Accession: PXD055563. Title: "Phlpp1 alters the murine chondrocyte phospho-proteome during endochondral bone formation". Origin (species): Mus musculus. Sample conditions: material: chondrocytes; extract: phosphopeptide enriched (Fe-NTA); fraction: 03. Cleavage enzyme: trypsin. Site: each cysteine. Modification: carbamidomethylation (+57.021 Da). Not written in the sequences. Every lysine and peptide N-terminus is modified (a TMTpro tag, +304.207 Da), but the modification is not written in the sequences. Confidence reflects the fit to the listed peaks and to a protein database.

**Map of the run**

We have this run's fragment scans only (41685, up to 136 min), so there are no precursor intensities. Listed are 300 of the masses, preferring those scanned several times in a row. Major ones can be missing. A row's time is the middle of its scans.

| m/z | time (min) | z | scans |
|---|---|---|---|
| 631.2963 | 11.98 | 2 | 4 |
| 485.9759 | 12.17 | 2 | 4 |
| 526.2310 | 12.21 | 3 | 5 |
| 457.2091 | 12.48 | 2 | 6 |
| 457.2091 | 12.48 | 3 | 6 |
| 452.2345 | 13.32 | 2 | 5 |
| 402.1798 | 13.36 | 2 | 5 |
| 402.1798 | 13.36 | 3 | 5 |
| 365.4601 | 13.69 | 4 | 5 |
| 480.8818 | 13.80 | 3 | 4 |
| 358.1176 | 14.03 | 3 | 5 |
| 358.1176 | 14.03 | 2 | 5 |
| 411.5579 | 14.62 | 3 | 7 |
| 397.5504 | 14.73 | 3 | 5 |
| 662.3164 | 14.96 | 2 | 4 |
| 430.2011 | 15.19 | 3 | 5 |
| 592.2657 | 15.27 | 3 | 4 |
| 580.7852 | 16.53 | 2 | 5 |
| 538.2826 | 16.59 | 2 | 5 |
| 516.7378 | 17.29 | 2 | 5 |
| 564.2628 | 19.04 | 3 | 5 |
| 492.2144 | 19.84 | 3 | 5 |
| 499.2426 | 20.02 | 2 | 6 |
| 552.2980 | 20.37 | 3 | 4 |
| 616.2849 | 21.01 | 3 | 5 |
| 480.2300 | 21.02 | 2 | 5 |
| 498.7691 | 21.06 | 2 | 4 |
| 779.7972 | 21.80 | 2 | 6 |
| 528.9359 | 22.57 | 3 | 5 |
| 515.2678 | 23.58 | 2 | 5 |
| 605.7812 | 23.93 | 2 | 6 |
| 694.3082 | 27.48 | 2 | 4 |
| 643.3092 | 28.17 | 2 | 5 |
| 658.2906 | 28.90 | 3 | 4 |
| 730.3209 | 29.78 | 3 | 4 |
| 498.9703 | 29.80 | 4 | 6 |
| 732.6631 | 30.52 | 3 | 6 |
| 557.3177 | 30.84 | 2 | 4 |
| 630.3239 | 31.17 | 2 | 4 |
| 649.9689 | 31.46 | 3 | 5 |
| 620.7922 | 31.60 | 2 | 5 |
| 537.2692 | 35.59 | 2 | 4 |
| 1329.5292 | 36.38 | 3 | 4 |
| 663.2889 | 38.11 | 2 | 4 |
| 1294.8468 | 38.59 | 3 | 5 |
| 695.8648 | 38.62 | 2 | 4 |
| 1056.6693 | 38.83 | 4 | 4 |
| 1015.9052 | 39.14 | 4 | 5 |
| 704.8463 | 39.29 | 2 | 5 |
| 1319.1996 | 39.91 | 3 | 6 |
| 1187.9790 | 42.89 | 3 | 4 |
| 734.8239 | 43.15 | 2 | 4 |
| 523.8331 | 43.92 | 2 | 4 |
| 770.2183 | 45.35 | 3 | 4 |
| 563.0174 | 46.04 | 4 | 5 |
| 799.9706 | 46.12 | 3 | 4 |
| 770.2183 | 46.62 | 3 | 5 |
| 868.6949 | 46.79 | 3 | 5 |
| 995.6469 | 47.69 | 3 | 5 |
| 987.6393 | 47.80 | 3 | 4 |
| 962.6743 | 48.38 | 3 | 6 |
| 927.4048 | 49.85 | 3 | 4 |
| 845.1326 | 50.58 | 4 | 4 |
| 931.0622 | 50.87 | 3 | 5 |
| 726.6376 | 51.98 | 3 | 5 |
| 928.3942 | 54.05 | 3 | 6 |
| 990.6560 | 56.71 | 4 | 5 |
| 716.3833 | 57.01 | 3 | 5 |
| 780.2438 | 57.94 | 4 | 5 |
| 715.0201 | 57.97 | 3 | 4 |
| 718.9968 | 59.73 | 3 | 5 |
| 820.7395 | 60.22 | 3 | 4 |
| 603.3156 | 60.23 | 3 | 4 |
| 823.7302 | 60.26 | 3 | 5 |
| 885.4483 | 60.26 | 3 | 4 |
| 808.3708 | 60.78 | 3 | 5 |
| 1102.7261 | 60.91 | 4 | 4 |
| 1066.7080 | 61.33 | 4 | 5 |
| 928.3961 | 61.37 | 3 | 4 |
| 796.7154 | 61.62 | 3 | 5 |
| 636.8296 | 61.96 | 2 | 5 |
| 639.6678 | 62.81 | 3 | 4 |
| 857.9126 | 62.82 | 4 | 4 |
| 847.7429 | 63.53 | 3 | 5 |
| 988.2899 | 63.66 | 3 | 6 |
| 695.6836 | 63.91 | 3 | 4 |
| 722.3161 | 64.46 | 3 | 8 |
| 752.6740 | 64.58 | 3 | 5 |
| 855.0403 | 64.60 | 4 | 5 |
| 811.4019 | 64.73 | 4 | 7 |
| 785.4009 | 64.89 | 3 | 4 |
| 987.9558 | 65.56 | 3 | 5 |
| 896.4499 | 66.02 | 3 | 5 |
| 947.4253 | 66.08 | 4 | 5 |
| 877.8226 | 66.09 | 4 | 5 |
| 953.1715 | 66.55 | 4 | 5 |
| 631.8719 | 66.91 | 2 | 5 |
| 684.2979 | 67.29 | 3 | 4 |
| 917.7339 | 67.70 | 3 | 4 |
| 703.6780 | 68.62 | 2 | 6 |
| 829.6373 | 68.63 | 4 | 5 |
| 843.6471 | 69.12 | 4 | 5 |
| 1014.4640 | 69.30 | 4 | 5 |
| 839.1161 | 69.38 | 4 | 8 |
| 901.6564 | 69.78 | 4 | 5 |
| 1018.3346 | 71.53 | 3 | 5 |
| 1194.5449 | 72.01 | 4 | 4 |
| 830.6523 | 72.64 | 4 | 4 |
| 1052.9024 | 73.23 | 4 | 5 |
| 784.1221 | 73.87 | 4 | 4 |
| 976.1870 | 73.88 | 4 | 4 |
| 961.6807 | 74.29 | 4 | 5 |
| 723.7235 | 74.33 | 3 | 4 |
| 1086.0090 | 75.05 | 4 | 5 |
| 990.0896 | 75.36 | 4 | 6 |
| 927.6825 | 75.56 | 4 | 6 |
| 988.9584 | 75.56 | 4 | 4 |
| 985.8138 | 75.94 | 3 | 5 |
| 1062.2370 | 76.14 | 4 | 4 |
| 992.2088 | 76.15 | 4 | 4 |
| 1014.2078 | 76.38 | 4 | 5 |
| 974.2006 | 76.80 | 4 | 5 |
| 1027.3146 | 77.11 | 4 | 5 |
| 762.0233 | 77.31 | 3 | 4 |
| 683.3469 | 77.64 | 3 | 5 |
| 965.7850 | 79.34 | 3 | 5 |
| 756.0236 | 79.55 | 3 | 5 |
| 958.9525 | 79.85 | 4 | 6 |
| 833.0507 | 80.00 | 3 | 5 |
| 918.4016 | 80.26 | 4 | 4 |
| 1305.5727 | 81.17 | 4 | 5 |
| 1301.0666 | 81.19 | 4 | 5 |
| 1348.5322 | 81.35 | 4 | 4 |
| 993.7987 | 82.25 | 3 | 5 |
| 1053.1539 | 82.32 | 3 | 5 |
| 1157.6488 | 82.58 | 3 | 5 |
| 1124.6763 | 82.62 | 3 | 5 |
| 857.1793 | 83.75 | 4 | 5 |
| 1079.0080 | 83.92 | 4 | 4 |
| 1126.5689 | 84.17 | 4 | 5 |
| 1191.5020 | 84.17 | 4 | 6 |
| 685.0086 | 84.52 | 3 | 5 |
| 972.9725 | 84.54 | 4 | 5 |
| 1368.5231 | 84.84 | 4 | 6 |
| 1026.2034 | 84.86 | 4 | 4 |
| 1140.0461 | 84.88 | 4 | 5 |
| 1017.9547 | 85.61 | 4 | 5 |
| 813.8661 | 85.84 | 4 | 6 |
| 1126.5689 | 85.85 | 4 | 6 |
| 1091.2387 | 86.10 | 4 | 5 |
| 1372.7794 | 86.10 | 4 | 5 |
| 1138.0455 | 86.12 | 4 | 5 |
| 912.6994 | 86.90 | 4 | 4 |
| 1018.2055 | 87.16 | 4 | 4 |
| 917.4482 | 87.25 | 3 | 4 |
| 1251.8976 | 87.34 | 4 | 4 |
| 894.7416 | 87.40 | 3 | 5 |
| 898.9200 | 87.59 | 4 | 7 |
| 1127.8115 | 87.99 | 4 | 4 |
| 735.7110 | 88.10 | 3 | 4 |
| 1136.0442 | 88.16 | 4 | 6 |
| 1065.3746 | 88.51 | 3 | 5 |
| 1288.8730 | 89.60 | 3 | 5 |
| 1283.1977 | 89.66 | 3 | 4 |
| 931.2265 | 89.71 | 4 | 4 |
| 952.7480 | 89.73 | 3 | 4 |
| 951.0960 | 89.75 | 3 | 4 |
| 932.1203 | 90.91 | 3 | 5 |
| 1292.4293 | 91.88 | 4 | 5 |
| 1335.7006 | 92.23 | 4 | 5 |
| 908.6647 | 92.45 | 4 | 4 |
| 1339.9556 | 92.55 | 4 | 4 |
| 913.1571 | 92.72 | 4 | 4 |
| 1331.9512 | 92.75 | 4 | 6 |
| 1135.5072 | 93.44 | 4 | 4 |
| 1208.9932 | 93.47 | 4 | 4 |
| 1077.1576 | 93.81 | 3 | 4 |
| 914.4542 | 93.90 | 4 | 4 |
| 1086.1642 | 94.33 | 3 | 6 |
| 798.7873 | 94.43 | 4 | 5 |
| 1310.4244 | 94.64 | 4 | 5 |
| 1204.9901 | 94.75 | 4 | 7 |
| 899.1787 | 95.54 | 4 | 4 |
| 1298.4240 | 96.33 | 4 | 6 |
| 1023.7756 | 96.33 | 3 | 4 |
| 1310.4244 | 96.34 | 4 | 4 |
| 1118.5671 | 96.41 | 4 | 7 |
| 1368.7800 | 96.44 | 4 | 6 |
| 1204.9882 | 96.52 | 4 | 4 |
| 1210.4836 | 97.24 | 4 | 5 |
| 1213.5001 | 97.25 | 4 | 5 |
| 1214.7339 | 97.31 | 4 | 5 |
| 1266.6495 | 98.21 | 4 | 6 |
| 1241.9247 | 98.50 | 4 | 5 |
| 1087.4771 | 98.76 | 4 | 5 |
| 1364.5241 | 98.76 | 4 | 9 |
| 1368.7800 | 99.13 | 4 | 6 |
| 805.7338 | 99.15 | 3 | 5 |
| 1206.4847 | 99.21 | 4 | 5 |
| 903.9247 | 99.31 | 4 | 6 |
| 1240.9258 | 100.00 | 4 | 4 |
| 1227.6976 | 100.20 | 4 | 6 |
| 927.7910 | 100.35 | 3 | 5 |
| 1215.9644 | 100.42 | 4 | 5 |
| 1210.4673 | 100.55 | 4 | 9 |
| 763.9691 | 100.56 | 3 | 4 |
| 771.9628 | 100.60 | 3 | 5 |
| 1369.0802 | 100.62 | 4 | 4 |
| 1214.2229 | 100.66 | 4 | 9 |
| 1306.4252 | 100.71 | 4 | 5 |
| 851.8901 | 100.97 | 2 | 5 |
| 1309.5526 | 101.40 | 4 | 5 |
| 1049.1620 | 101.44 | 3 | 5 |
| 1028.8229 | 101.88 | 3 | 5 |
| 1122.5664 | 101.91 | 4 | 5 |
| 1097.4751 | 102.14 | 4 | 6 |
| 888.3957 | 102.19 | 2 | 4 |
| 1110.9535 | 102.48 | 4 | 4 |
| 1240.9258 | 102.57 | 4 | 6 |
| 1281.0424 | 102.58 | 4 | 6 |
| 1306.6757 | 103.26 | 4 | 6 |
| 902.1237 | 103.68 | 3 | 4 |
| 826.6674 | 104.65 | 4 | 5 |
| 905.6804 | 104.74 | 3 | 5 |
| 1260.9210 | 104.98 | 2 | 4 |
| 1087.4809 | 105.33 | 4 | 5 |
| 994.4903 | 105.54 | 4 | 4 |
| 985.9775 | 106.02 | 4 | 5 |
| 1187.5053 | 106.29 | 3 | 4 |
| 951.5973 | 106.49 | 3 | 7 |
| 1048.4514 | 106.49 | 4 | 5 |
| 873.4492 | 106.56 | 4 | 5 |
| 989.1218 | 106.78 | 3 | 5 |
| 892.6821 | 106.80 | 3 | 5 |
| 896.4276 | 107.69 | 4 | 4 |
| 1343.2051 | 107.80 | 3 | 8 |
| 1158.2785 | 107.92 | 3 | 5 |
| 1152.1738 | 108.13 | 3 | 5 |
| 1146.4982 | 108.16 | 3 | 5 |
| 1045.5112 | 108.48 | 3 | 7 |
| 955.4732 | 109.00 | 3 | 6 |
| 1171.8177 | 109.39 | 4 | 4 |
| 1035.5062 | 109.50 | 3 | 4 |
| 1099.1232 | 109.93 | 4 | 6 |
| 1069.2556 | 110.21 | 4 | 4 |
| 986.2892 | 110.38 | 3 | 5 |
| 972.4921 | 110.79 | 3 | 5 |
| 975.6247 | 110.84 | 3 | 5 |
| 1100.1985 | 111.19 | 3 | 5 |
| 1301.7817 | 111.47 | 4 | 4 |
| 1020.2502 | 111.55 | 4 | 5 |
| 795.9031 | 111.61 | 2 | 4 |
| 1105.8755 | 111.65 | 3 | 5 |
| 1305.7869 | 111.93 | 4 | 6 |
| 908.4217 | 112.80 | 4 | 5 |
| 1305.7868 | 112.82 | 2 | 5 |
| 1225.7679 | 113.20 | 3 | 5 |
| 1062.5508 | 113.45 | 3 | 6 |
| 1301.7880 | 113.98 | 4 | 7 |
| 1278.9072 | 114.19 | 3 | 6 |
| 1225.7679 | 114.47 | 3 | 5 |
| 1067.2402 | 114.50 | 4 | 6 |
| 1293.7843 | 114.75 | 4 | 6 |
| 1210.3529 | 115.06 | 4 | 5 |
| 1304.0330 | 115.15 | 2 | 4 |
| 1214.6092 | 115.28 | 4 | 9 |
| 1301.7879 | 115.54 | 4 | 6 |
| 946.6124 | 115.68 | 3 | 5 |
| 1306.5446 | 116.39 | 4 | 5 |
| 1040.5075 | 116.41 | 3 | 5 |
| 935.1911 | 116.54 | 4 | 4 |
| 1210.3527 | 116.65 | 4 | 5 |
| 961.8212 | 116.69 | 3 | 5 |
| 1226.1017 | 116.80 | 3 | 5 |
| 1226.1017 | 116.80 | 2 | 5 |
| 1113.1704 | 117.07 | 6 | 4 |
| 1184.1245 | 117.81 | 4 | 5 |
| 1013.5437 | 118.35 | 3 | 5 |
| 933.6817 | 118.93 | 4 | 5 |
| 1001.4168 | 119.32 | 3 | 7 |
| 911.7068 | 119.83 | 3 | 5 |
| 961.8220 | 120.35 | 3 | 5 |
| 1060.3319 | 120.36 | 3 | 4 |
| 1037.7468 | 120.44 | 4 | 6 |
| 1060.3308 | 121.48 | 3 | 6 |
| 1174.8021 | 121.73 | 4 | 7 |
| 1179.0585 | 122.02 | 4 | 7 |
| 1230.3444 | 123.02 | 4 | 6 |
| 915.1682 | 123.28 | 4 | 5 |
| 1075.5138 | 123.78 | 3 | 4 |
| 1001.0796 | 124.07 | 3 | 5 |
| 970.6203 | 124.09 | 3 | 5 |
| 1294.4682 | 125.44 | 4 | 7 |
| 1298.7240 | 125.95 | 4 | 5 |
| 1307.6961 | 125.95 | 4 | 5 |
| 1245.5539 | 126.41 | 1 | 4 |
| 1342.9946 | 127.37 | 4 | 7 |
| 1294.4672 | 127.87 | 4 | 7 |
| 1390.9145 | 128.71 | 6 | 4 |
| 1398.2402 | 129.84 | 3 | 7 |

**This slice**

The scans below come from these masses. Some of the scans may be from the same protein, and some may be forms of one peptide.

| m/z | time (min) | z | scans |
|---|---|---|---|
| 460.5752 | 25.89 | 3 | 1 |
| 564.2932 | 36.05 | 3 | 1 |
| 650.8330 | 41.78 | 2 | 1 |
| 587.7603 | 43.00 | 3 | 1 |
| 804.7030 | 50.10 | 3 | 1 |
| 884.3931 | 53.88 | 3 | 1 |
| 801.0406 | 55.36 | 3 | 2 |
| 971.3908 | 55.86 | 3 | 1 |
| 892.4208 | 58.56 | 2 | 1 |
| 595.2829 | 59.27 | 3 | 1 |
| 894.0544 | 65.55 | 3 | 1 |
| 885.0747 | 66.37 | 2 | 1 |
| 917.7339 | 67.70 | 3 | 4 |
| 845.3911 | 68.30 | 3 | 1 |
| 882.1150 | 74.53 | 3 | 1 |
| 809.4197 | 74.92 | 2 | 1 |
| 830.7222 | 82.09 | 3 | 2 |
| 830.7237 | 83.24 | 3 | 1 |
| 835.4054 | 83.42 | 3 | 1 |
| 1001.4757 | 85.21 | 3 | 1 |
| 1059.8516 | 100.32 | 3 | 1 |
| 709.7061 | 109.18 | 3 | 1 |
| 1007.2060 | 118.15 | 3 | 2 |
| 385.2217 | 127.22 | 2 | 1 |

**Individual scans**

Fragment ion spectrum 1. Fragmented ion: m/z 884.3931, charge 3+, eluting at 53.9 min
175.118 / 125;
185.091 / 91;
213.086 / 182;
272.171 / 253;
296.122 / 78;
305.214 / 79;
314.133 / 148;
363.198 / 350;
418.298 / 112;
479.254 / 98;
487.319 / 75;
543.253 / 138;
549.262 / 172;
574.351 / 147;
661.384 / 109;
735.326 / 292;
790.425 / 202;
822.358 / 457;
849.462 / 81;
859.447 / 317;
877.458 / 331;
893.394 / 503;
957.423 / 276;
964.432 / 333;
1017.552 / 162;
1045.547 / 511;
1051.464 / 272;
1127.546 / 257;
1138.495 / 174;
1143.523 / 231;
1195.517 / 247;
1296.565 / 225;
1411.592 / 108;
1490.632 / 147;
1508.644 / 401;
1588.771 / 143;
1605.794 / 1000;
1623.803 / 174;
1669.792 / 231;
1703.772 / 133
Annotated peaks: 175.12 y1, 363.20 y3, 549.26 y5, 735.33 y7, 822.36 y8, 893.39 y9, 964.43 y10, 1051.46 y11, 1138.50 y12, 1195.52 y13, 1296.57 y14, 1411.59 y15, 1508.64 y16, 418.30 b1, 1143.52 b8, 1490.63 y16-H2O, 487.32 b2-H3PO4, 574.35 b3-H3PO4, 661.38 b4-H3PO4, 790.43 b5-H3PO4, 877.46 b6-H3PO4, 957.42 b6-H2O, 1045.55 b8-H3PO4, 185.09 int. SP, 213.09 int. PD, 296.12 int. ESP-H2O, 314.13 int. ESP, 305.21 cleaved tag
Suggested sequence: LS[Phospho]SSESPAPDTGSSAASGEADTSR (confidence 55%) or LSS[Phospho]SESPAPDTGSSAASGEADTSR (confidence 25%) or LSSS[Phospho]ESPAPDTGSSAASGEADTSR (confidence 15%)
From: Kinesin-like protein KIF21A (Kif21a, Q9QXL2)

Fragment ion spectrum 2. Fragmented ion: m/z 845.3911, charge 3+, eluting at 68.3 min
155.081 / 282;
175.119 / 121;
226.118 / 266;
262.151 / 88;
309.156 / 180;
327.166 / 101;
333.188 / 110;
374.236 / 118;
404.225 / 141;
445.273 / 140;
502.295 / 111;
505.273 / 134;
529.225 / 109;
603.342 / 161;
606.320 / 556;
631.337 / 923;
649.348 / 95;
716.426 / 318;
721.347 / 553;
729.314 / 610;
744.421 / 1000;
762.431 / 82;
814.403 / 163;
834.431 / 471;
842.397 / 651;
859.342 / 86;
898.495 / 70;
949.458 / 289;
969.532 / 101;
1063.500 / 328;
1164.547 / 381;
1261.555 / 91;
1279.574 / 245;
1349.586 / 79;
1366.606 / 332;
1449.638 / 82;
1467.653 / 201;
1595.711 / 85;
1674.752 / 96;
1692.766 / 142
Annotated peaks: 175.12 y1, 262.15 y2, 333.19 y3, 404.23 y4, 505.27 y5, 606.32 y6, 721.35 y7, 834.43 y8, 949.46 y9, 1063.50 y10, 1164.55 y11, 1279.57 y12, 1366.61 y13, 1467.65 y14, 1595.71 y16, 1692.77 y17, 729.31 b4, 842.40 b5, 1261.56 y12-H2O, 1349.59 y13-NH3, 1449.64 y14-H2O, 1674.75 y17-H2O, 445.27 b2-H3PO4, 502.30 b3-H3PO4, 631.34 b4-H3PO4, 744.42 b5-H3PO4, 898.50 b7-H3PO4, 969.53 b8-H3PO4, 814.40 a5, 155.08 int. PG, 226.12 int. PGA, 327.17 int. PGAT, 529.23 int. PGATSD
Suggested sequence: S[Phospho]AGELPGATSDTNDIDTTAASR (confidence 99%)
From: SH2B adapter protein 3 (Sh2b3, O09039)

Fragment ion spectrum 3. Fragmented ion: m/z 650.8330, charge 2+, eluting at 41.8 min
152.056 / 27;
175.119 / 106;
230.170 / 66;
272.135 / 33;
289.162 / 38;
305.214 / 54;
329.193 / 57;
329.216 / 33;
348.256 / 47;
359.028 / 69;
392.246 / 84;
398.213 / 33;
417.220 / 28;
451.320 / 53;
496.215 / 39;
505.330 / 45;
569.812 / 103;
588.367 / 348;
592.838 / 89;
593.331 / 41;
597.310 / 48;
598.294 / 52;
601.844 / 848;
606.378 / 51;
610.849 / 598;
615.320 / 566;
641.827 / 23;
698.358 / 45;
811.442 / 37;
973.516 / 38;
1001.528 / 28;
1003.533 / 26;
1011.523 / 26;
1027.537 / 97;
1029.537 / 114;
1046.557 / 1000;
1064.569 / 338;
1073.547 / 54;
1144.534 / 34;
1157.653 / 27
Annotated peaks: 175.12 y1, 289.16 y2, 417.22 y3, 615.32 y5, 392.25 b1, 505.33 b2, 272.14 y2-NH3, 597.31 y5-H2O, 598.29 y5-NH3, 698.36 y6-H3PO4, 811.44 y7-H3PO4, 588.37 b3-H3PO4, 601.84 precursor-H3PO4^2, 641.83 precursor-H2O^2, 305.21 cleaved tag
Suggested sequence: SLT[Phospho]PTQNR (confidence 98%)
From: Tumor necrosis factor receptor superfamily member 21 (Tnfrsf21, Q9EPU5)

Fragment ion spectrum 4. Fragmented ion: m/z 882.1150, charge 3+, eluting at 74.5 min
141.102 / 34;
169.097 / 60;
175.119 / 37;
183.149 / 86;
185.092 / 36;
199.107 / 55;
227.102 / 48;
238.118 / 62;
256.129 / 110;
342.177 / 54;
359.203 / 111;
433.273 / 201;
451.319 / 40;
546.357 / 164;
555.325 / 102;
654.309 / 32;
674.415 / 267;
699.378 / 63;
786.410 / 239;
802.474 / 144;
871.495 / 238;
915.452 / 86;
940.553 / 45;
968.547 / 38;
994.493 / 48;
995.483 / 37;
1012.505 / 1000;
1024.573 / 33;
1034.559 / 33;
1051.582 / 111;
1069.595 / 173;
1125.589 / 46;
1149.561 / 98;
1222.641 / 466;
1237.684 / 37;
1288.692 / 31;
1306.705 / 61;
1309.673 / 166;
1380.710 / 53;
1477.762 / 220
Annotated peaks: 175.12 y1, 359.20 y3, 555.33 y5, 699.38 y7, 786.41 y8, 915.45 y9, 1012.51 y10, 1125.59 y11, 1222.64 y12, 1309.67 y13, 1380.71 y14, 1477.76 y15, 433.27 b1, 546.36 b2, 674.42 b3, 802.47 b4, 342.18 y3-NH3, 994.49 y10-H2O, 995.48 y10-NH3, 871.50 b5-H3PO4, 968.55 b6-H3PO4, 1069.60 b7-H3PO4, 1149.56 b7-H2O, 1237.68 b9-H3PO4, 141.10 int. PA-CO, 169.10 int. PA, 185.09 int. SP, 199.11 int. PT, 227.10 int. PE, 238.12 int. PAS-H2O, 256.13 int. PAS
Suggested sequence: QLQQS[Phospho]PTPASPIPESGSPVPSR (confidence 95%)
From: Codanin-1 (Cdan1, Q8CC12)

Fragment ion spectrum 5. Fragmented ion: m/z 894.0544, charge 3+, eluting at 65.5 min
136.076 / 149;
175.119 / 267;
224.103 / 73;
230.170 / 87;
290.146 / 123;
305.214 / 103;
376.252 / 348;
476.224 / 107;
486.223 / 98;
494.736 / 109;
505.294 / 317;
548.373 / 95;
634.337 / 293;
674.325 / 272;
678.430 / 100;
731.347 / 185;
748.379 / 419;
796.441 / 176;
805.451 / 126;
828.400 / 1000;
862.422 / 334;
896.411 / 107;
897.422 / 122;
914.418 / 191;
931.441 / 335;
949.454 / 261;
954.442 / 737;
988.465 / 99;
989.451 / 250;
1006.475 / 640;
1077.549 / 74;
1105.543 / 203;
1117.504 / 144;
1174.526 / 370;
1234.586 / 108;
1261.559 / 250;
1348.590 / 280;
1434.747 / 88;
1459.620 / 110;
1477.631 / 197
Annotated peaks: 175.12 y1, 290.15 y2, 476.22 y3, 674.33 y5, 731.35 y6, 828.40 y7, 376.25 b1, 505.29 b2, 634.34 b3, 748.38 b4, 862.42 b5, 949.45 b6, 1006.48 b7, 1105.54 b8, 1234.59 b9, 897.42 y8-H3PO4, 954.44 y9-H3PO4, 1117.50 y10-H3PO4, 1174.53 y11-H3PO4, 1261.56 y12-H3PO4, 1348.59 y13-H3PO4, 1477.63 y14-H3PO4, 931.44 b6-H2O, 988.47 b7-H2O, 989.45 b7-NH3, 1077.55 a8, 136.08 Imm-Y, 305.21 cleaved tag
Suggested sequence: AEENNSGVESSGYGS[Phospho]PGPTWDR (confidence 99%)
From: ATP-dependent RNA helicase A (Dhx9, O70133)

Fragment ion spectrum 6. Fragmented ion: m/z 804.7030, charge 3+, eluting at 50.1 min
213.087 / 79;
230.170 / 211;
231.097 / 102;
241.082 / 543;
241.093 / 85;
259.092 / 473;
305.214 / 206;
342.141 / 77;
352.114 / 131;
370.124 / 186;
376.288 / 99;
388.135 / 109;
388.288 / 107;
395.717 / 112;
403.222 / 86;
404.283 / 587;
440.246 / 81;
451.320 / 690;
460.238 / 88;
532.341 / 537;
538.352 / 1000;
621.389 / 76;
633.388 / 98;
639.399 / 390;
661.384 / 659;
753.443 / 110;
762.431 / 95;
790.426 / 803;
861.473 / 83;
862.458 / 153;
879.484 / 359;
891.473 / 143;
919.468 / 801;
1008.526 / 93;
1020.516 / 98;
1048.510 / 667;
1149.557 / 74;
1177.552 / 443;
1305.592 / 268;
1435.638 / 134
Annotated peaks: 451.32 y1, 538.35 y2, 639.40 y3, 753.44 y4, 404.28 b1, 532.34 b2, 661.38 b3, 790.43 b4, 919.47 b5, 1048.51 b6, 1177.55 b7, 1435.64 b9, 621.39 y3-H2O, 879.48 y6-H3PO4, 440.25 y6-H3PO4^2, 1008.53 y7-H3PO4, 376.29 a1, 633.39 a3, 762.43 a4, 891.47 a5, 1020.52 a6, 1149.56 a7, 231.10 int. EE-CO, 241.08 int. EE-H2O, 259.09 int. EE, 370.12 int. EEE-H2O, 388.14 int. EEE, 305.21 cleaved tag
Suggested sequence: VQEEEEEEEGS[Phospho]NTSK (confidence 99%)
From: Choline/ethanolamine transporter FLVCR2 (Flvcr2, Q91X85)

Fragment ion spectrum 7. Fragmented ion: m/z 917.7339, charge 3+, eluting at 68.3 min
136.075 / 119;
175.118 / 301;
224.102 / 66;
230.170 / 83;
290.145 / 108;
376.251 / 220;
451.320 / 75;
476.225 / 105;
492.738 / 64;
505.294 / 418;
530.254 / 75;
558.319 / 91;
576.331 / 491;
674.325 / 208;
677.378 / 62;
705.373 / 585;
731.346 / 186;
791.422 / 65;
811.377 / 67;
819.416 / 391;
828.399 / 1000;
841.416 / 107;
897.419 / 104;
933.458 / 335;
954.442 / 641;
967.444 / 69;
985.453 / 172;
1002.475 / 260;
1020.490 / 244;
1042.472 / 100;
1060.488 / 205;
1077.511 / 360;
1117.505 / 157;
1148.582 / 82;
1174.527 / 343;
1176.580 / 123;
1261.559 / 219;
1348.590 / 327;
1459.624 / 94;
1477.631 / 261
Annotated peaks: 175.12 y1, 290.15 y2, 476.23 y3, 674.33 y5, 731.35 y6, 828.40 y7, 376.25 b1, 505.29 b2, 576.33 b3, 705.37 b4, 819.42 b5, 933.46 b6, 1020.49 b7, 1077.51 b8, 1176.58 b9, 811.38 y7-NH3, 897.42 y8-H3PO4, 954.44 y9-H3PO4, 1117.51 y10-H3PO4, 1174.53 y11-H3PO4, 1261.56 y12-H3PO4, 1348.59 y13-H3PO4, 1477.63 y14-H3PO4, 558.32 b3-H2O, 1002.48 b7-H2O, 1060.49 b8-NH3, 677.38 a4, 791.42 a5, 1148.58 a9, 136.08 Imm-Y
Suggested sequence: AEAENNSGVESSGYGS[Phospho]PGPTWDR (confidence 99%)
From: a variant or close relative of ATP-dependent RNA helicase A (Dhx9, O70133)

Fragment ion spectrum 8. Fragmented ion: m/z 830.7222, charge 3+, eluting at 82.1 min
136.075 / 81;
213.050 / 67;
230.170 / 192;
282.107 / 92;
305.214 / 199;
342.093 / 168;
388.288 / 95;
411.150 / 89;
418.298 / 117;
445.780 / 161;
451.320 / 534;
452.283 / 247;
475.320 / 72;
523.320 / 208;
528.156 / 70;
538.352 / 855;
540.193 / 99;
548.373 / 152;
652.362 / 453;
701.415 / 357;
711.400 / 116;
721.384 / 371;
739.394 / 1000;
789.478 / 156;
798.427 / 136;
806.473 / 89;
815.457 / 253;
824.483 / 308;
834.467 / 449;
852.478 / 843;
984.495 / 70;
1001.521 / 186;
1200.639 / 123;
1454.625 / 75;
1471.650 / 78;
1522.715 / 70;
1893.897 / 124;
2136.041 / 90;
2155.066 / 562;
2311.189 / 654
Annotated peaks: 451.32 y1, 538.35 y2, 701.42 y3, 815.46 y4, 1001.52 y6, 452.28 b1, 523.32 b2, 652.36 b3, 739.39 b4, 852.48 b5, 798.43 y4-NH3, 984.50 y6-NH3, 721.38 b4-H2O, 834.47 b5-H2O, 711.40 a4, 824.48 a5, 136.08 Imm-Y, 305.21 cleaved tag
Suggested sequence: FAESLPS[Phospho]DEEGENYSK (confidence 99%)
From: Proenkephalin-A (Penk, P22005)

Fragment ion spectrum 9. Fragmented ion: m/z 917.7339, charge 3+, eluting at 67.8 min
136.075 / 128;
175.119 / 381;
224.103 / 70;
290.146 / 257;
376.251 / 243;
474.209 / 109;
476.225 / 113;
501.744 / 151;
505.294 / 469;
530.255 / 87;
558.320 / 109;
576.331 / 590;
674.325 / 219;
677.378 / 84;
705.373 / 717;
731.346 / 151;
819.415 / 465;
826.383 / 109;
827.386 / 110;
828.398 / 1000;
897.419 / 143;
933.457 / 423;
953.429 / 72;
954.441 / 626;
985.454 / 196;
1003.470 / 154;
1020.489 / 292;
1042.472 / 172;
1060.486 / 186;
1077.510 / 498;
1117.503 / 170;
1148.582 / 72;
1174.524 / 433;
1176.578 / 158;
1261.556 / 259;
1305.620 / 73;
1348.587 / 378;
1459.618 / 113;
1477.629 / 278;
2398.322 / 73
The same precursor as scan 7. Recurring here: that scan's b8, b9, y1, y2, y3, y5, y6 and y7.
Annotated peaks: 175.12 y1, 290.15 y2, 476.23 y3, 674.33 y5, 731.35 y6, 828.40 y7, 376.25 b1, 505.29 b2, 576.33 b3, 705.37 b4, 819.42 b5, 933.46 b6, 1020.49 b7, 1077.51 b8, 1176.58 b9, 1305.62 b10, 897.42 y8-H3PO4, 954.44 y9-H3PO4, 1117.50 y10-H3PO4, 1174.52 y11-H3PO4, 1261.56 y12-H3PO4, 1348.59 y13-H3PO4, 1477.63 y14-H3PO4, 558.32 b3-H2O, 1003.47 b7-NH3, 1060.49 b8-NH3, 677.38 a4, 1148.58 a9, 136.08 Imm-Y
Suggested sequence: AEAENNSGVESSGYGS[Phospho]PGPTWDR (confidence 99%)
From: a variant or close relative of ATP-dependent RNA helicase A (Dhx9, O70133)

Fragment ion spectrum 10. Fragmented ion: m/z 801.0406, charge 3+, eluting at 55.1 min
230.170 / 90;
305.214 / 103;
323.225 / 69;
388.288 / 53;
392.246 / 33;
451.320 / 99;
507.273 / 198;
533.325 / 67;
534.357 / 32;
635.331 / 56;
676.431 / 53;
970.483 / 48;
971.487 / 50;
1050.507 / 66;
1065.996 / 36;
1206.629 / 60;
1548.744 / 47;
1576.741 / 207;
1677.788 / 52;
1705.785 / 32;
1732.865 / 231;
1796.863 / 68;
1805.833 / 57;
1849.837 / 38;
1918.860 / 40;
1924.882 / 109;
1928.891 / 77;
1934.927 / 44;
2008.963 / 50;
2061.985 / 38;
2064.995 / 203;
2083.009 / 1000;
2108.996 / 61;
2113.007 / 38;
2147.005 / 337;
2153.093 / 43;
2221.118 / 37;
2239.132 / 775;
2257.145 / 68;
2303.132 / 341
Annotated peaks: 451.32 y1, 534.36 y2-CH4SO, 1206.63 y7-CH4SO, 1796.86 y13-H2O, 1576.74 b12-H3PO4, 1705.79 b13-H3PO4, 305.21 cleaved tag
Suggested sequence: S[Phospho]N[Deamidated]GALSSEEREEEM[Oxidation]K (confidence 25%)
From: ELKS/Rab6-interacting/CAST family member 1 (Erc1, Q99MI1), if the peptide is right

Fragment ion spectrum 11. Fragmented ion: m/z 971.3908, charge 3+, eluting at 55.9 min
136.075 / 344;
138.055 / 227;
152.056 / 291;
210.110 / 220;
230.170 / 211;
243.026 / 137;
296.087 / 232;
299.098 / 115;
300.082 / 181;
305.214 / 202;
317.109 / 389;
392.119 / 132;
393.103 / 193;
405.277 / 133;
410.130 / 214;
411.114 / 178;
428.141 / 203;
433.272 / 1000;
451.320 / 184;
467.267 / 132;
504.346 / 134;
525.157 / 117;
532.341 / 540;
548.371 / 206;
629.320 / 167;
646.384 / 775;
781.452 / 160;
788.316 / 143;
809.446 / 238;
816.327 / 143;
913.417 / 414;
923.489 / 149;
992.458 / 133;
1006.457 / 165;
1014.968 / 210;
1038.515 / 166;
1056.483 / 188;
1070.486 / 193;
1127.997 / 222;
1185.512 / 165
Annotated peaks: 433.27 b1, 532.34 b2, 646.38 b3, 809.45 b4, 923.49 b5, 1038.52 b6, 913.42 b13^2, 1006.46 b14^2, 1070.49 b15^2, 1128.00 b16^2, 1185.51 b17^2, 317.11 y3-H3PO4, 405.28 a1, 504.35 a2, 781.45 a4, 136.08 Imm-Y, 305.21 cleaved tag
Suggested sequence: QVNYNDGSQEDRDWQDDQS[Phospho]DN (confidence 99%)
From: Chromodomain-helicase-DNA-binding protein 4 (Chd4, Q6PDQ2)

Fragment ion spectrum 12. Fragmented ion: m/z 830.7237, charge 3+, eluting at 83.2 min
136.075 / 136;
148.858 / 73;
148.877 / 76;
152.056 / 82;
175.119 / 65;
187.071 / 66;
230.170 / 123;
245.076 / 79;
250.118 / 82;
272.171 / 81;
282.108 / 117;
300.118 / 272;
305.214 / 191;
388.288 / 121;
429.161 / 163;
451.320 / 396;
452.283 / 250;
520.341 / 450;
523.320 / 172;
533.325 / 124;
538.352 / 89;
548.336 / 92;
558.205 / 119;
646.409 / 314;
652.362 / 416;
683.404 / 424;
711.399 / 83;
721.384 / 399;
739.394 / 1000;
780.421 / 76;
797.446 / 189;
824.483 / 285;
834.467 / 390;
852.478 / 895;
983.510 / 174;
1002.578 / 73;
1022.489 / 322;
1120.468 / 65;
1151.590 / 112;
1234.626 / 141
The same precursor as scan 8. A modification may sit on another residue here, which would move the fragments between the two sites. The peaks in common include scan 8's b1, b2, b3, b4, b5 and y1.
Annotated peaks: 451.32 y1, 452.28 b1, 523.32 b2, 652.36 b3, 739.39 b4, 852.48 b5, 1151.59 b8, 520.34 y2-H3PO4, 683.40 y3-H3PO4, 797.45 y4-H3PO4, 983.51 y6-H3PO4, 721.38 b4-H2O, 834.47 b5-H2O, 711.40 a4, 824.48 a5, 187.07 int. EG, 245.08 int. DE, 282.11 int. PSD-H2O, 300.12 int. PSD, 429.16 int. PSDE, 558.21 int. PSDEE, 136.08 Imm-Y, 305.21 cleaved tag
Suggested sequence: FAESLPSDEEGENYS[Phospho]K (confidence 99%)
From: Proenkephalin-A (Penk, P22005)

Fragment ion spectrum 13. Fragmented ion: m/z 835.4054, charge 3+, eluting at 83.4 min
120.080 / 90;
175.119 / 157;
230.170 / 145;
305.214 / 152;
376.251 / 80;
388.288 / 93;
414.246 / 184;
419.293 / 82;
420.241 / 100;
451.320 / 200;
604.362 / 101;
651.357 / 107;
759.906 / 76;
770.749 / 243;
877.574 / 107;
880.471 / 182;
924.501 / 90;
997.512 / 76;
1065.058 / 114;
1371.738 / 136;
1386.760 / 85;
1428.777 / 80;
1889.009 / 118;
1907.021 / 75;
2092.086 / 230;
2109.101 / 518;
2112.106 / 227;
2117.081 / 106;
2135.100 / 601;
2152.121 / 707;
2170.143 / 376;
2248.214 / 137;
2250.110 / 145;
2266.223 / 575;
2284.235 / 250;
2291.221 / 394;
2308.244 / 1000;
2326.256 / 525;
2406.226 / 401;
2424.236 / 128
Annotated peaks: 175.12 y1, 414.25 y4, 420.24 b1, 604.36 b3, 880.47 b5, 651.36 y7-H3PO4, 120.08 Imm-F, 305.21 cleaved tag
Suggested sequence: DLAFEIPERGS[Phospho]RPAS[Phospho]PAAR (confidence 90%)
From: KAT8 regulatory NSL complex subunit 3 (Kansl3, A2RSY1)

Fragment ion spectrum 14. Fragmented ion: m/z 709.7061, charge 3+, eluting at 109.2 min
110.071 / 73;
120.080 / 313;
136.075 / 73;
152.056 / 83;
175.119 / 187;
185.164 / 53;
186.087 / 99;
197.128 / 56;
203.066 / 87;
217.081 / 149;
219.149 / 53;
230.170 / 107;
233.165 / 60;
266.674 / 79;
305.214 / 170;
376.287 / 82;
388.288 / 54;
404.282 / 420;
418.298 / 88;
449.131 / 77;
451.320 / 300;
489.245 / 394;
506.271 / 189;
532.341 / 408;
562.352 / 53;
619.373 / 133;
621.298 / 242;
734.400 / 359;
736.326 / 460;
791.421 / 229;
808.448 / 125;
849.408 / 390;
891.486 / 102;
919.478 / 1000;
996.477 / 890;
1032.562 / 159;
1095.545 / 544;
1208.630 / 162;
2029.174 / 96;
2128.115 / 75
Annotated peaks: 175.12 y1, 506.27 y3, 621.30 y4, 736.33 y5, 849.41 y6, 996.48 y7, 1095.55 y8, 1208.63 y9, 404.28 b1, 532.34 b2, 619.37 b3, 734.40 b4, 791.42 b5, 919.48 b6, 1032.56 b7, 489.25 y3-NH3, 376.29 a1, 891.49 a6, 186.09 int. GQ, 203.07 int. SD, 449.13 int. DDW[Dioxidation], 120.08 Imm-F, 305.21 cleaved tag
Suggested sequence: VQSDGQIVFIDDW[Dioxidation]IR (confidence 90%)
From: ATP-dependent RNA helicase A (Dhx9, O70133)

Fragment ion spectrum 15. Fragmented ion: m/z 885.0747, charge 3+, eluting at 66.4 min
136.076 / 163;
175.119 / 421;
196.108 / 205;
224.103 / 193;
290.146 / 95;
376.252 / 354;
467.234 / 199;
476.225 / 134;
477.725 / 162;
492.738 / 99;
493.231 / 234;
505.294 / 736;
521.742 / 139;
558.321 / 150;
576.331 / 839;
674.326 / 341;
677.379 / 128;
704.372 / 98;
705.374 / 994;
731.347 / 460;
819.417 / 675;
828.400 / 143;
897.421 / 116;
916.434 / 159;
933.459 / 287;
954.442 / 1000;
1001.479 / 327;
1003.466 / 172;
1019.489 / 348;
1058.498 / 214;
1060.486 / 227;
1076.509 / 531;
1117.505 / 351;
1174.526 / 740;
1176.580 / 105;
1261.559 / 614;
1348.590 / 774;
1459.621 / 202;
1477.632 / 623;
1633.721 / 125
Compared with scan 7, the neutral mass is about 97.98 Da lighter. Recurring here: scan 7's b6, b9, y1, y2, y3, y5, y6 and y7.
Annotated peaks: 175.12 y1, 290.15 y2, 476.23 y3, 674.33 y5, 731.35 y6, 828.40 y7, 897.42 y8, 954.44 y9, 477.73 y9^2, 1117.51 y10, 1174.53 y11, 1261.56 y12, 1348.59 y13, 1477.63 y14, 1633.72 y16, 376.25 b1, 505.29 b2, 576.33 b3, 705.37 b4, 819.42 b5, 933.46 b6, 1176.58 b9, 1459.62 y14-H2O, 558.32 b3-H2O, 916.43 b6-NH3, 1003.47 b7-NH3, 1060.49 b8-NH3, 677.38 a4, 224.10 int. GS[Dehydrated]P, 136.08 Imm-Y
Suggested sequence: AEAENNSGVESSGYGS[Dehydrated]PGPTWDR (confidence 90%)
From: a variant or close relative of ATP-dependent RNA helicase A (Dhx9, O70133)

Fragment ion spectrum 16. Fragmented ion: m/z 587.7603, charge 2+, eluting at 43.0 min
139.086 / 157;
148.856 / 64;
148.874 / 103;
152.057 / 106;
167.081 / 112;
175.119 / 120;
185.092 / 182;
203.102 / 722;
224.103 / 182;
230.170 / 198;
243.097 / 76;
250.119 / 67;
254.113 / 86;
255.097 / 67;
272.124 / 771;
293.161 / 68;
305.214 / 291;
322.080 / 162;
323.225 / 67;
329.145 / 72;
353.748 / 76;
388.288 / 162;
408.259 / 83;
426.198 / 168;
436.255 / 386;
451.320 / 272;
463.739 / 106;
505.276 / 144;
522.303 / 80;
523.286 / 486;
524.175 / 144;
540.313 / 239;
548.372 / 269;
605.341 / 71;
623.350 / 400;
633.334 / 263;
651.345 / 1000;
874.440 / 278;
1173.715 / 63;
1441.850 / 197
Annotated peaks: 203.10 y2, 524.18 y5, 436.26 b1, 523.29 b2, 651.35 b3, 185.09 y2-H2O, 272.12 y3-H3PO4, 329.15 y4-H3PO4, 426.20 y5-H3PO4, 505.28 b2-H2O, 633.33 b3-H2O, 874.44 b6-H3PO4, 408.26 a1, 623.35 a3, 322.08 int. PGS[Phospho], 305.21 cleaved tag
Suggested sequence: MSQPGS[Phospho]PS (confidence 98%)
From: Chromodomain-helicase-DNA-binding protein 4 (Chd4, Q6PDQ2)

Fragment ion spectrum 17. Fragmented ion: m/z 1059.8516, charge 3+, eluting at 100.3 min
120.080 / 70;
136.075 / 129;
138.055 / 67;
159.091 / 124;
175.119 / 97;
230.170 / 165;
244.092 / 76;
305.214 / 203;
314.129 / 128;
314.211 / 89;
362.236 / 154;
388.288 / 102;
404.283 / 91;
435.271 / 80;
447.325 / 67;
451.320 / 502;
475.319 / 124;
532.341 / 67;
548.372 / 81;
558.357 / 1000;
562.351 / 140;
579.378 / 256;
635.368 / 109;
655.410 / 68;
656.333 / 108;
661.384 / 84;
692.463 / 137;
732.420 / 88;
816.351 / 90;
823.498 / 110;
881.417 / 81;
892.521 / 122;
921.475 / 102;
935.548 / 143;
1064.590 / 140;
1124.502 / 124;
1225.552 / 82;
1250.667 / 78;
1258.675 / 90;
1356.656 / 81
Annotated peaks: 451.32 y1, 579.38 y2, 692.46 y3, 935.55 y5, 1064.59 y6, 1250.67 y7, 362.24 b1, 475.32 b2, 656.33 b3, 921.48 b6, 1356.66 b10, 562.35 y2-NH3, 558.36 b3-H3PO4, 655.41 b4-H3PO4, 823.50 b6-H3PO4, 1258.68 b10-H3PO4, 447.33 a2, 244.09 int. EN, 136.08 Imm-Y, 159.09 Imm-W, 305.21 cleaved tag
Suggested sequence: GLT[Phospho]PPASYNADGEQAAWENELQK (confidence 99%)
From: a variant or close relative of ELKS/Rab6-interacting/CAST family member 1 (Erc1, Q99MI1)

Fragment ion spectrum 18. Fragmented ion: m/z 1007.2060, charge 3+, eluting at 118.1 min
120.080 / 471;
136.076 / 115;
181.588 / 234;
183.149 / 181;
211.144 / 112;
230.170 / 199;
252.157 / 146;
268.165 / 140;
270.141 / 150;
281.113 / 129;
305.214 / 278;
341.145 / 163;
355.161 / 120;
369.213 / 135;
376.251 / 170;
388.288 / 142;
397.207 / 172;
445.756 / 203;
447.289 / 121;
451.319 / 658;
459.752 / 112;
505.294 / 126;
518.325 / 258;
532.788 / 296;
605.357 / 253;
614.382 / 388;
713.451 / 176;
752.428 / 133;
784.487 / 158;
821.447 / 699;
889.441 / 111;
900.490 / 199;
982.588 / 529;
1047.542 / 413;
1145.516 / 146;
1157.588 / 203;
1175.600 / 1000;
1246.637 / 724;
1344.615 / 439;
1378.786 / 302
Annotated peaks: 451.32 y1, 614.38 y2, 713.45 y3, 784.49 y4, 982.59 y6, 1378.79 y10, 376.25 b1, 447.29 b2, 518.33 b3, 605.36 b4, 752.43 b5, 1145.52 b8, 1344.62 b10, 821.45 b6-H3PO4, 1047.54 b8-H3PO4, 1175.60 b9-H3PO4, 1246.64 b10-H3PO4, 183.15 int. LP-CO, 211.14 int. LP, 268.17 int. PLG, 355.16 int. PEQ, 369.21 int. PTAV, 397.21 int. PLGE, 120.08 Imm-F, 136.08 Imm-Y, 305.21 cleaved tag
Suggested sequence: AAASFS[Phospho]PEQAALLPLGEPTAVYK (confidence 99%)
From: Transcription factor SOX-4 (Sox4, Q06831)

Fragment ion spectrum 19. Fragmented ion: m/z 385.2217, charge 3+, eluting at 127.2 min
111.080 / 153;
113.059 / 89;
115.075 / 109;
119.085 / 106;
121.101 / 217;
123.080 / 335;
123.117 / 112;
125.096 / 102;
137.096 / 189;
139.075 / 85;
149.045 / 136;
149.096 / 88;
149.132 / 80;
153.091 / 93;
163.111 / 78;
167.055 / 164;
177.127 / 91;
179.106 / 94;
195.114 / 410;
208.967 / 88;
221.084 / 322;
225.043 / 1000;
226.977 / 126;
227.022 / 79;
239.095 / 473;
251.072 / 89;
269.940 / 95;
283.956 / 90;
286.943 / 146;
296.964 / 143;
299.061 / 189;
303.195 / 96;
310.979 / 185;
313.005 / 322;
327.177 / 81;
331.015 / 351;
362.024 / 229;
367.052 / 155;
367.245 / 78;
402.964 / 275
Annotated peaks: none
Suggested sequence: unassigned

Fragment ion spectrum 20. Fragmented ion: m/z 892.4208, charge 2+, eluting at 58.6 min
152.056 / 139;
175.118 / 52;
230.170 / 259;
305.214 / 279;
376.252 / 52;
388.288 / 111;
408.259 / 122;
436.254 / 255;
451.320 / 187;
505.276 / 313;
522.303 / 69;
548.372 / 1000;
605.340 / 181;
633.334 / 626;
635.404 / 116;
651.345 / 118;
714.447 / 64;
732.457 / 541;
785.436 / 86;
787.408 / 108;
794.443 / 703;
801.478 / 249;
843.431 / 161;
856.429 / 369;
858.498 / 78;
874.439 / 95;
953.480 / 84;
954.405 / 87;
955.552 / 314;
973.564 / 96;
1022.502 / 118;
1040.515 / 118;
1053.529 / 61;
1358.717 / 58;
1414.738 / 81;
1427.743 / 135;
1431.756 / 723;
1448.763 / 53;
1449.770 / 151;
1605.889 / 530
Annotated peaks: 451.32 y1, 548.37 y2, 635.40 y3, 732.46 y4, 1053.53 y7, 436.25 b1, 714.45 y4-H2O, 801.48 y5-H3PO4, 858.50 y6-H3PO4, 955.55 y7-H3PO4, 505.28 b2-H3PO4, 633.33 b3-H3PO4, 787.41 b5-H3PO4, 954.41 b6-H3PO4, 408.26 a1, 843.43 precursor-H3PO4^2, 305.21 cleaved tag
Suggested sequence: MS[Phospho]QPGS[Phospho]PSPK (confidence 98%)
From: Chromodomain-helicase-DNA-binding protein 4 (Chd4, Q6PDQ2)

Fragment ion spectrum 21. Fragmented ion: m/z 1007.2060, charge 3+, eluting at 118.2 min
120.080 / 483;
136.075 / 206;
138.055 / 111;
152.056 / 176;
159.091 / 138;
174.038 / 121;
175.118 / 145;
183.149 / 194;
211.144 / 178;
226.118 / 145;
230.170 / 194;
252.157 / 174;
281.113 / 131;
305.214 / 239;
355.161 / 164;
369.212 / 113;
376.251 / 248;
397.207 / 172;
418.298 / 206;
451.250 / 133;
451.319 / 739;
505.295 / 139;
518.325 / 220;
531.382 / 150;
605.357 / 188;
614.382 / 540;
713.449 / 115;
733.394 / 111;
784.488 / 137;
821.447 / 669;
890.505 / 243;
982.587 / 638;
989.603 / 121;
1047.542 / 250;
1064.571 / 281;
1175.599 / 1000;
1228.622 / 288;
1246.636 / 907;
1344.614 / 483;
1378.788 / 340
Same precursor as scan 18 and at about the same time. Shared peaks include that scan's b4, b10, y1, y2, y3, y4, y6 and y10.
Annotated peaks: 451.32 y1, 614.38 y2, 713.45 y3, 784.49 y4, 982.59 y6, 1378.79 y10, 376.25 b1, 518.33 b3, 605.36 b4, 1344.61 b10, 821.45 b6-H3PO4, 1047.54 b8-H3PO4, 1175.60 b9-H3PO4, 1246.64 b10-H3PO4, 183.15 int. LP-CO, 211.14 int. LP, 355.16 int. PEQ, 369.21 int. PTAV, 397.21 int. PLGE, 120.08 Imm-F, 136.08 Imm-Y, 305.21 cleaved tag
Suggested sequence: AAASFS[Phospho]PEQAALLPLGEPTAVYK (confidence 98%)
From: Transcription factor SOX-4 (Sox4, Q06831)

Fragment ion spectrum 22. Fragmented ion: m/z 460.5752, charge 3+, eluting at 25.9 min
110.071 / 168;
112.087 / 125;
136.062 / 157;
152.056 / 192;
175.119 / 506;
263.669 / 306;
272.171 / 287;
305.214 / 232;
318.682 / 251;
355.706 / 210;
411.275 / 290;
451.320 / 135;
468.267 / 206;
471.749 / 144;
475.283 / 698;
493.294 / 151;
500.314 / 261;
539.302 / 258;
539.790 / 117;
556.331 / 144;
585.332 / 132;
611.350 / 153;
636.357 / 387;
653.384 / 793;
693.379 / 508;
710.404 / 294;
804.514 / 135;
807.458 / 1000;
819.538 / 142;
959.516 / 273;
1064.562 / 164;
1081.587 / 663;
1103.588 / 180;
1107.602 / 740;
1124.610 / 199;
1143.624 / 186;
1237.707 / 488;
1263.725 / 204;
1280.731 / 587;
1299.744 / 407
Annotated peaks: 175.12 y1, 272.17 y2, 556.33 y5, 653.38 y6, 710.40 y7, 355.71 y7^2, 807.46 y8, 468.27 y4-NH3, 539.30 y5-NH3, 636.36 y6-NH3, 318.68 y6-NH3^2, 693.38 y7-NH3, 475.28 b2-H3PO4, 112.09 Imm-R-NH3, 305.21 cleaved tag
Suggested sequence: TS[Phospho]PGPAGRPR (confidence 65%) or T[Phospho]SPGPAGRPR (confidence 35%)
From: NOC2 like nucleolar associated transcriptional repressor (Noc2l, J3QK52)

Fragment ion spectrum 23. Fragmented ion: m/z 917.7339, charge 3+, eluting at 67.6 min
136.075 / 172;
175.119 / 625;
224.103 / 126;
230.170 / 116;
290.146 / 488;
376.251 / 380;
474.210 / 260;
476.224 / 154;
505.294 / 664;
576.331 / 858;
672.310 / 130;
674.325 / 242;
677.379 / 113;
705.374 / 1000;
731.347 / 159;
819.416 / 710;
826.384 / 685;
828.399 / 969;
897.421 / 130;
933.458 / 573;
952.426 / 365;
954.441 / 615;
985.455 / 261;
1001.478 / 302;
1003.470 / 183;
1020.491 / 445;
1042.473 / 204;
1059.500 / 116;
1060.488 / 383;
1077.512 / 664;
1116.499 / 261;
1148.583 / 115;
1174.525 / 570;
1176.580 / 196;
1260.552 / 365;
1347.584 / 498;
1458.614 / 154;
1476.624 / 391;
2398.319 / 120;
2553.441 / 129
The same precursor as scan 7. Recurring here: that scan's b8, b9, y1, y2, y3, y5, y6 and y7.
Annotated peaks: 175.12 y1, 290.15 y2, 476.22 y3, 674.33 y5, 731.35 y6, 828.40 y7, 376.25 b1, 505.29 b2, 576.33 b3, 705.37 b4, 819.42 b5, 933.46 b6, 1020.49 b7, 1077.51 b8, 1176.58 b9, 897.42 y8-H3PO4, 954.44 y9-H3PO4, 1174.53 y11-H3PO4, 1003.47 b7-NH3, 1059.50 b8-H2O, 1060.49 b8-NH3, 677.38 a4, 1148.58 a9, 136.08 Imm-Y
Suggested sequence: AEAENNSGVESSGYGS[Phospho]PGPTWDR (confidence 99%)
From: a variant or close relative of ATP-dependent RNA helicase A (Dhx9, O70133)

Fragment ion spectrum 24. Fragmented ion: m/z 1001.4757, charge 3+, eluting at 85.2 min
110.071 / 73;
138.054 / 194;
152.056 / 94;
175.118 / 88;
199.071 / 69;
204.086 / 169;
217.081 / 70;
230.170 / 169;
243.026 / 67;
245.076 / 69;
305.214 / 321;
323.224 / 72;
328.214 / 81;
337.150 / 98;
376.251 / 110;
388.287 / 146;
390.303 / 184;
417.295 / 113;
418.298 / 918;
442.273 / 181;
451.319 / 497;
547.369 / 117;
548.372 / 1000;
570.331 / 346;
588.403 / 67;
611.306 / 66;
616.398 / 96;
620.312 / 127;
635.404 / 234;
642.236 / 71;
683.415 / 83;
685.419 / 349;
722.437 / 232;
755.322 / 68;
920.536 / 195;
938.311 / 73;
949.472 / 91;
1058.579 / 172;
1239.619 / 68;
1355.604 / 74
Annotated peaks: 451.32 y1, 548.37 y2, 635.40 y3, 722.44 y4, 920.54 y6, 418.30 b1, 616.40 b3, 1355.60 b10, 685.42 b4-H3PO4, 949.47 b6-H2O, 390.30 a1, 588.40 a3, 199.07 int. SE-H2O, 217.08 int. SE, 245.08 int. ED, 305.21 cleaved tag
Suggested sequence: LPTS[Phospho]PSGSEDLSSVSSS[Phospho]PTSSPK (confidence 45%) or LPTS[Phospho]PSGSEDLSSVS[Phospho]SSPTSSPK (confidence 15%) or LPTS[Phospho]PSGSEDLSSVSS[Phospho]SPTSSPK (confidence 10%) or LPTS[Phospho]PSGSEDLSS[Phospho]VSSSPTSSPK (confidence 10%)
From: KAT8 regulatory NSL complex subunit 3 (Kansl3, A2RSY1), if the peptide is right

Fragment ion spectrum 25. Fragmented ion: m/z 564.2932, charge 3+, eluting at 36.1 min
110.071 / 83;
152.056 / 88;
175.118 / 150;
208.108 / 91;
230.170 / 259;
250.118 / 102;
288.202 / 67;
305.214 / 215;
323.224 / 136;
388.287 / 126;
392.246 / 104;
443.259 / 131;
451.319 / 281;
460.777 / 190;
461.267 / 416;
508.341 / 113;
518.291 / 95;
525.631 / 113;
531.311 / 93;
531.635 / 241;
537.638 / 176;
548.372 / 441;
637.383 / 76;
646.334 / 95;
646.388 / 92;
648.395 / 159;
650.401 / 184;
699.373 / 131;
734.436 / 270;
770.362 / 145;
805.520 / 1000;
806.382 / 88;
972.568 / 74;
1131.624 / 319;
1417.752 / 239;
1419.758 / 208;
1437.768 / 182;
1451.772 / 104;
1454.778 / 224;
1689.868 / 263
Annotated peaks: none
Suggested sequence: unknown

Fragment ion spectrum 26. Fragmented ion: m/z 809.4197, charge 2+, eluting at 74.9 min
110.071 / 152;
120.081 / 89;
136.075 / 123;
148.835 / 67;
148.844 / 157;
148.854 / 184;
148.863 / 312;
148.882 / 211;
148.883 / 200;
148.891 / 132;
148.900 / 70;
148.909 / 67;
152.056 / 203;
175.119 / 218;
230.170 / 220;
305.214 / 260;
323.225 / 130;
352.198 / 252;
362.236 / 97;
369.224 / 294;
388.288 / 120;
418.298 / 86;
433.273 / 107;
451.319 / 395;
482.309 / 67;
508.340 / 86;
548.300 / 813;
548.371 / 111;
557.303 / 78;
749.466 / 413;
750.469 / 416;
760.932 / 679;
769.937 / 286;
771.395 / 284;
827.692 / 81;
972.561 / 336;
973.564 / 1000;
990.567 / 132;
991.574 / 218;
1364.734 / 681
Annotated peaks: 175.12 y1, 369.22 y3, 482.31 y4, 749.47 y7, 362.24 b1, 433.27 b2, 548.30 b3, 352.20 y3-NH3, 972.56 y10-H3PO4, 771.40 b6-H3PO4, 305.21 cleaved tag
Suggested sequence: GADPGS[Phospho]PGLLPPR (confidence 99%)
From: F-box/LRR-repeat protein 19 (Fbxl19, Q6PB97)

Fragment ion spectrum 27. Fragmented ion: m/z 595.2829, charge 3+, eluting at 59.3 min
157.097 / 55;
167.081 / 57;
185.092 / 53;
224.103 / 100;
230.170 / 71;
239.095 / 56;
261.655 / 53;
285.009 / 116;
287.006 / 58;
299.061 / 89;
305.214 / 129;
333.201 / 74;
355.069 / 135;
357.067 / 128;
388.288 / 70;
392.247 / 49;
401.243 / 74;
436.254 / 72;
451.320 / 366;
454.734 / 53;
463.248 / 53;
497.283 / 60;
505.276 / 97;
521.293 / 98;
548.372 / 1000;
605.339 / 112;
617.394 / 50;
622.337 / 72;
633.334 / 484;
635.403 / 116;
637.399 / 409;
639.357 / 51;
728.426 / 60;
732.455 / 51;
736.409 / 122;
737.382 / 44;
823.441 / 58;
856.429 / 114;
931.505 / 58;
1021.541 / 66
The same neutral mass as scan 20, at another charge. The peaks in common include that scan's b1, y1, y2, y3 and y4.
Annotated peaks: 451.32 y1, 548.37 y2, 635.40 y3, 732.46 y4, 436.25 b1, 617.39 y3-H2O, 401.24 y5-H3PO4^2, 505.28 b2-H3PO4, 633.33 b3-H3PO4, 157.10 int. PS-CO, 167.08 int. PS-H2O, 185.09 int. PS, 305.21 cleaved tag
Suggested sequence: MS[Phospho]QPGS[Phospho]PSPK (confidence 98%)
From: Chromodomain-helicase-DNA-binding protein 4 (Chd4, Q6PDQ2)

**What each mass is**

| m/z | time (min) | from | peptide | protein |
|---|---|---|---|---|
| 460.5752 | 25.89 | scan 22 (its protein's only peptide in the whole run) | TS[Phospho]PGPAGRPR (site uncertain) | Noc2l (rests on one peptide) |
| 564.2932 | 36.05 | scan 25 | unlabelled | - |
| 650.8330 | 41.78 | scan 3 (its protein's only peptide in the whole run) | SLT[Phospho]PTQNR | Tnfrsf21 (rests on one peptide) |
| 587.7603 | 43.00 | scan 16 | MSQPGS[Phospho]PS | Chd4 |
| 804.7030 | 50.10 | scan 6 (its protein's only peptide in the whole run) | VQEEEEEEEGS[Phospho]NTSK | Flvcr2 (rests on one peptide) |
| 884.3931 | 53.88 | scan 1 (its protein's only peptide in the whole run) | LS[Phospho]SSESPAPDTGSSAASGEADTSR (site uncertain) | Kif21a (rests on one peptide) |
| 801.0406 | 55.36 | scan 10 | S[Phospho]N[Deamidated]GALSSEEREEEM[Oxidation]K (only a guess) | Erc1, if the peptide is right |
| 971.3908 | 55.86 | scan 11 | QVNYNDGSQEDRDWQDDQS[Phospho]DN | Chd4 |
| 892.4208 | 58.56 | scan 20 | MS[Phospho]QPGS[Phospho]PSPK | Chd4 |
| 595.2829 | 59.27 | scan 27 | MS[Phospho]QPGS[Phospho]PSPK | Chd4 |
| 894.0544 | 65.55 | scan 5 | AEENNSGVESSGYGS[Phospho]PGPTWDR | Dhx9 |
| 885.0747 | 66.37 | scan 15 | AEAENNSGVESSGYGS[Dehydrated]PGPTWDR | a variant or close relative of Dhx9 |
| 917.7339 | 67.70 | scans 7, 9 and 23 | AEAENNSGVESSGYGS[Phospho]PGPTWDR | a variant or close relative of Dhx9 |
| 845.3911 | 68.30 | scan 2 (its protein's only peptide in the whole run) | S[Phospho]AGELPGATSDTNDIDTTAASR | Sh2b3 (rests on one peptide) |
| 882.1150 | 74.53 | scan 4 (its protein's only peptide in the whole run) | QLQQS[Phospho]PTPASPIPESGSPVPSR | Cdan1 (rests on one peptide) |
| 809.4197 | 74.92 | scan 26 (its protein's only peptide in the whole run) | GADPGS[Phospho]PGLLPPR | Fbxl19 (rests on one peptide) |
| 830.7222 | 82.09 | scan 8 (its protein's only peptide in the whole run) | FAESLPS[Phospho]DEEGENYSK | Penk (rests on one peptide) |
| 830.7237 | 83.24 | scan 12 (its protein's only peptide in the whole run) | FAESLPSDEEGENYS[Phospho]K | Penk (rests on one peptide) |
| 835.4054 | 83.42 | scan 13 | DLAFEIPERGS[Phospho]RPAS[Phospho]PAAR | Kansl3 |
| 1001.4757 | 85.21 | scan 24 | LPTS[Phospho]PSGSEDLSSVSSS[Phospho]PTSSPK (only a guess) | Kansl3, if the peptide is right |
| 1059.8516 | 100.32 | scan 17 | GLT[Phospho]PPASYNADGEQAAWENELQK | a variant or close relative of Erc1 |
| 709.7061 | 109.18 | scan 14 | VQSDGQIVFIDDW[Dioxidation]IR | Dhx9 |
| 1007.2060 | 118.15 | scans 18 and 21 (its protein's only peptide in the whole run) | AAASFS[Phospho]PEQAALLPLGEPTAVYK | Sox4 (rests on one peptide) |
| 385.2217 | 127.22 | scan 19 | unlabelled | - |

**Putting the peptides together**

- Scans 5, 7, 9, 14, 15 and 23: 3 peptides of ATP-dependent RNA helicase A (Dhx9, O70133) or of its close relatives.
- Scans 11, 16, 20 and 27: 3 peptides of Chromodomain-helicase-DNA-binding protein 4 (Chd4, Q6PDQ2). These scans cover residues 1335-1355 and 1523-1532 of its 1915 residues.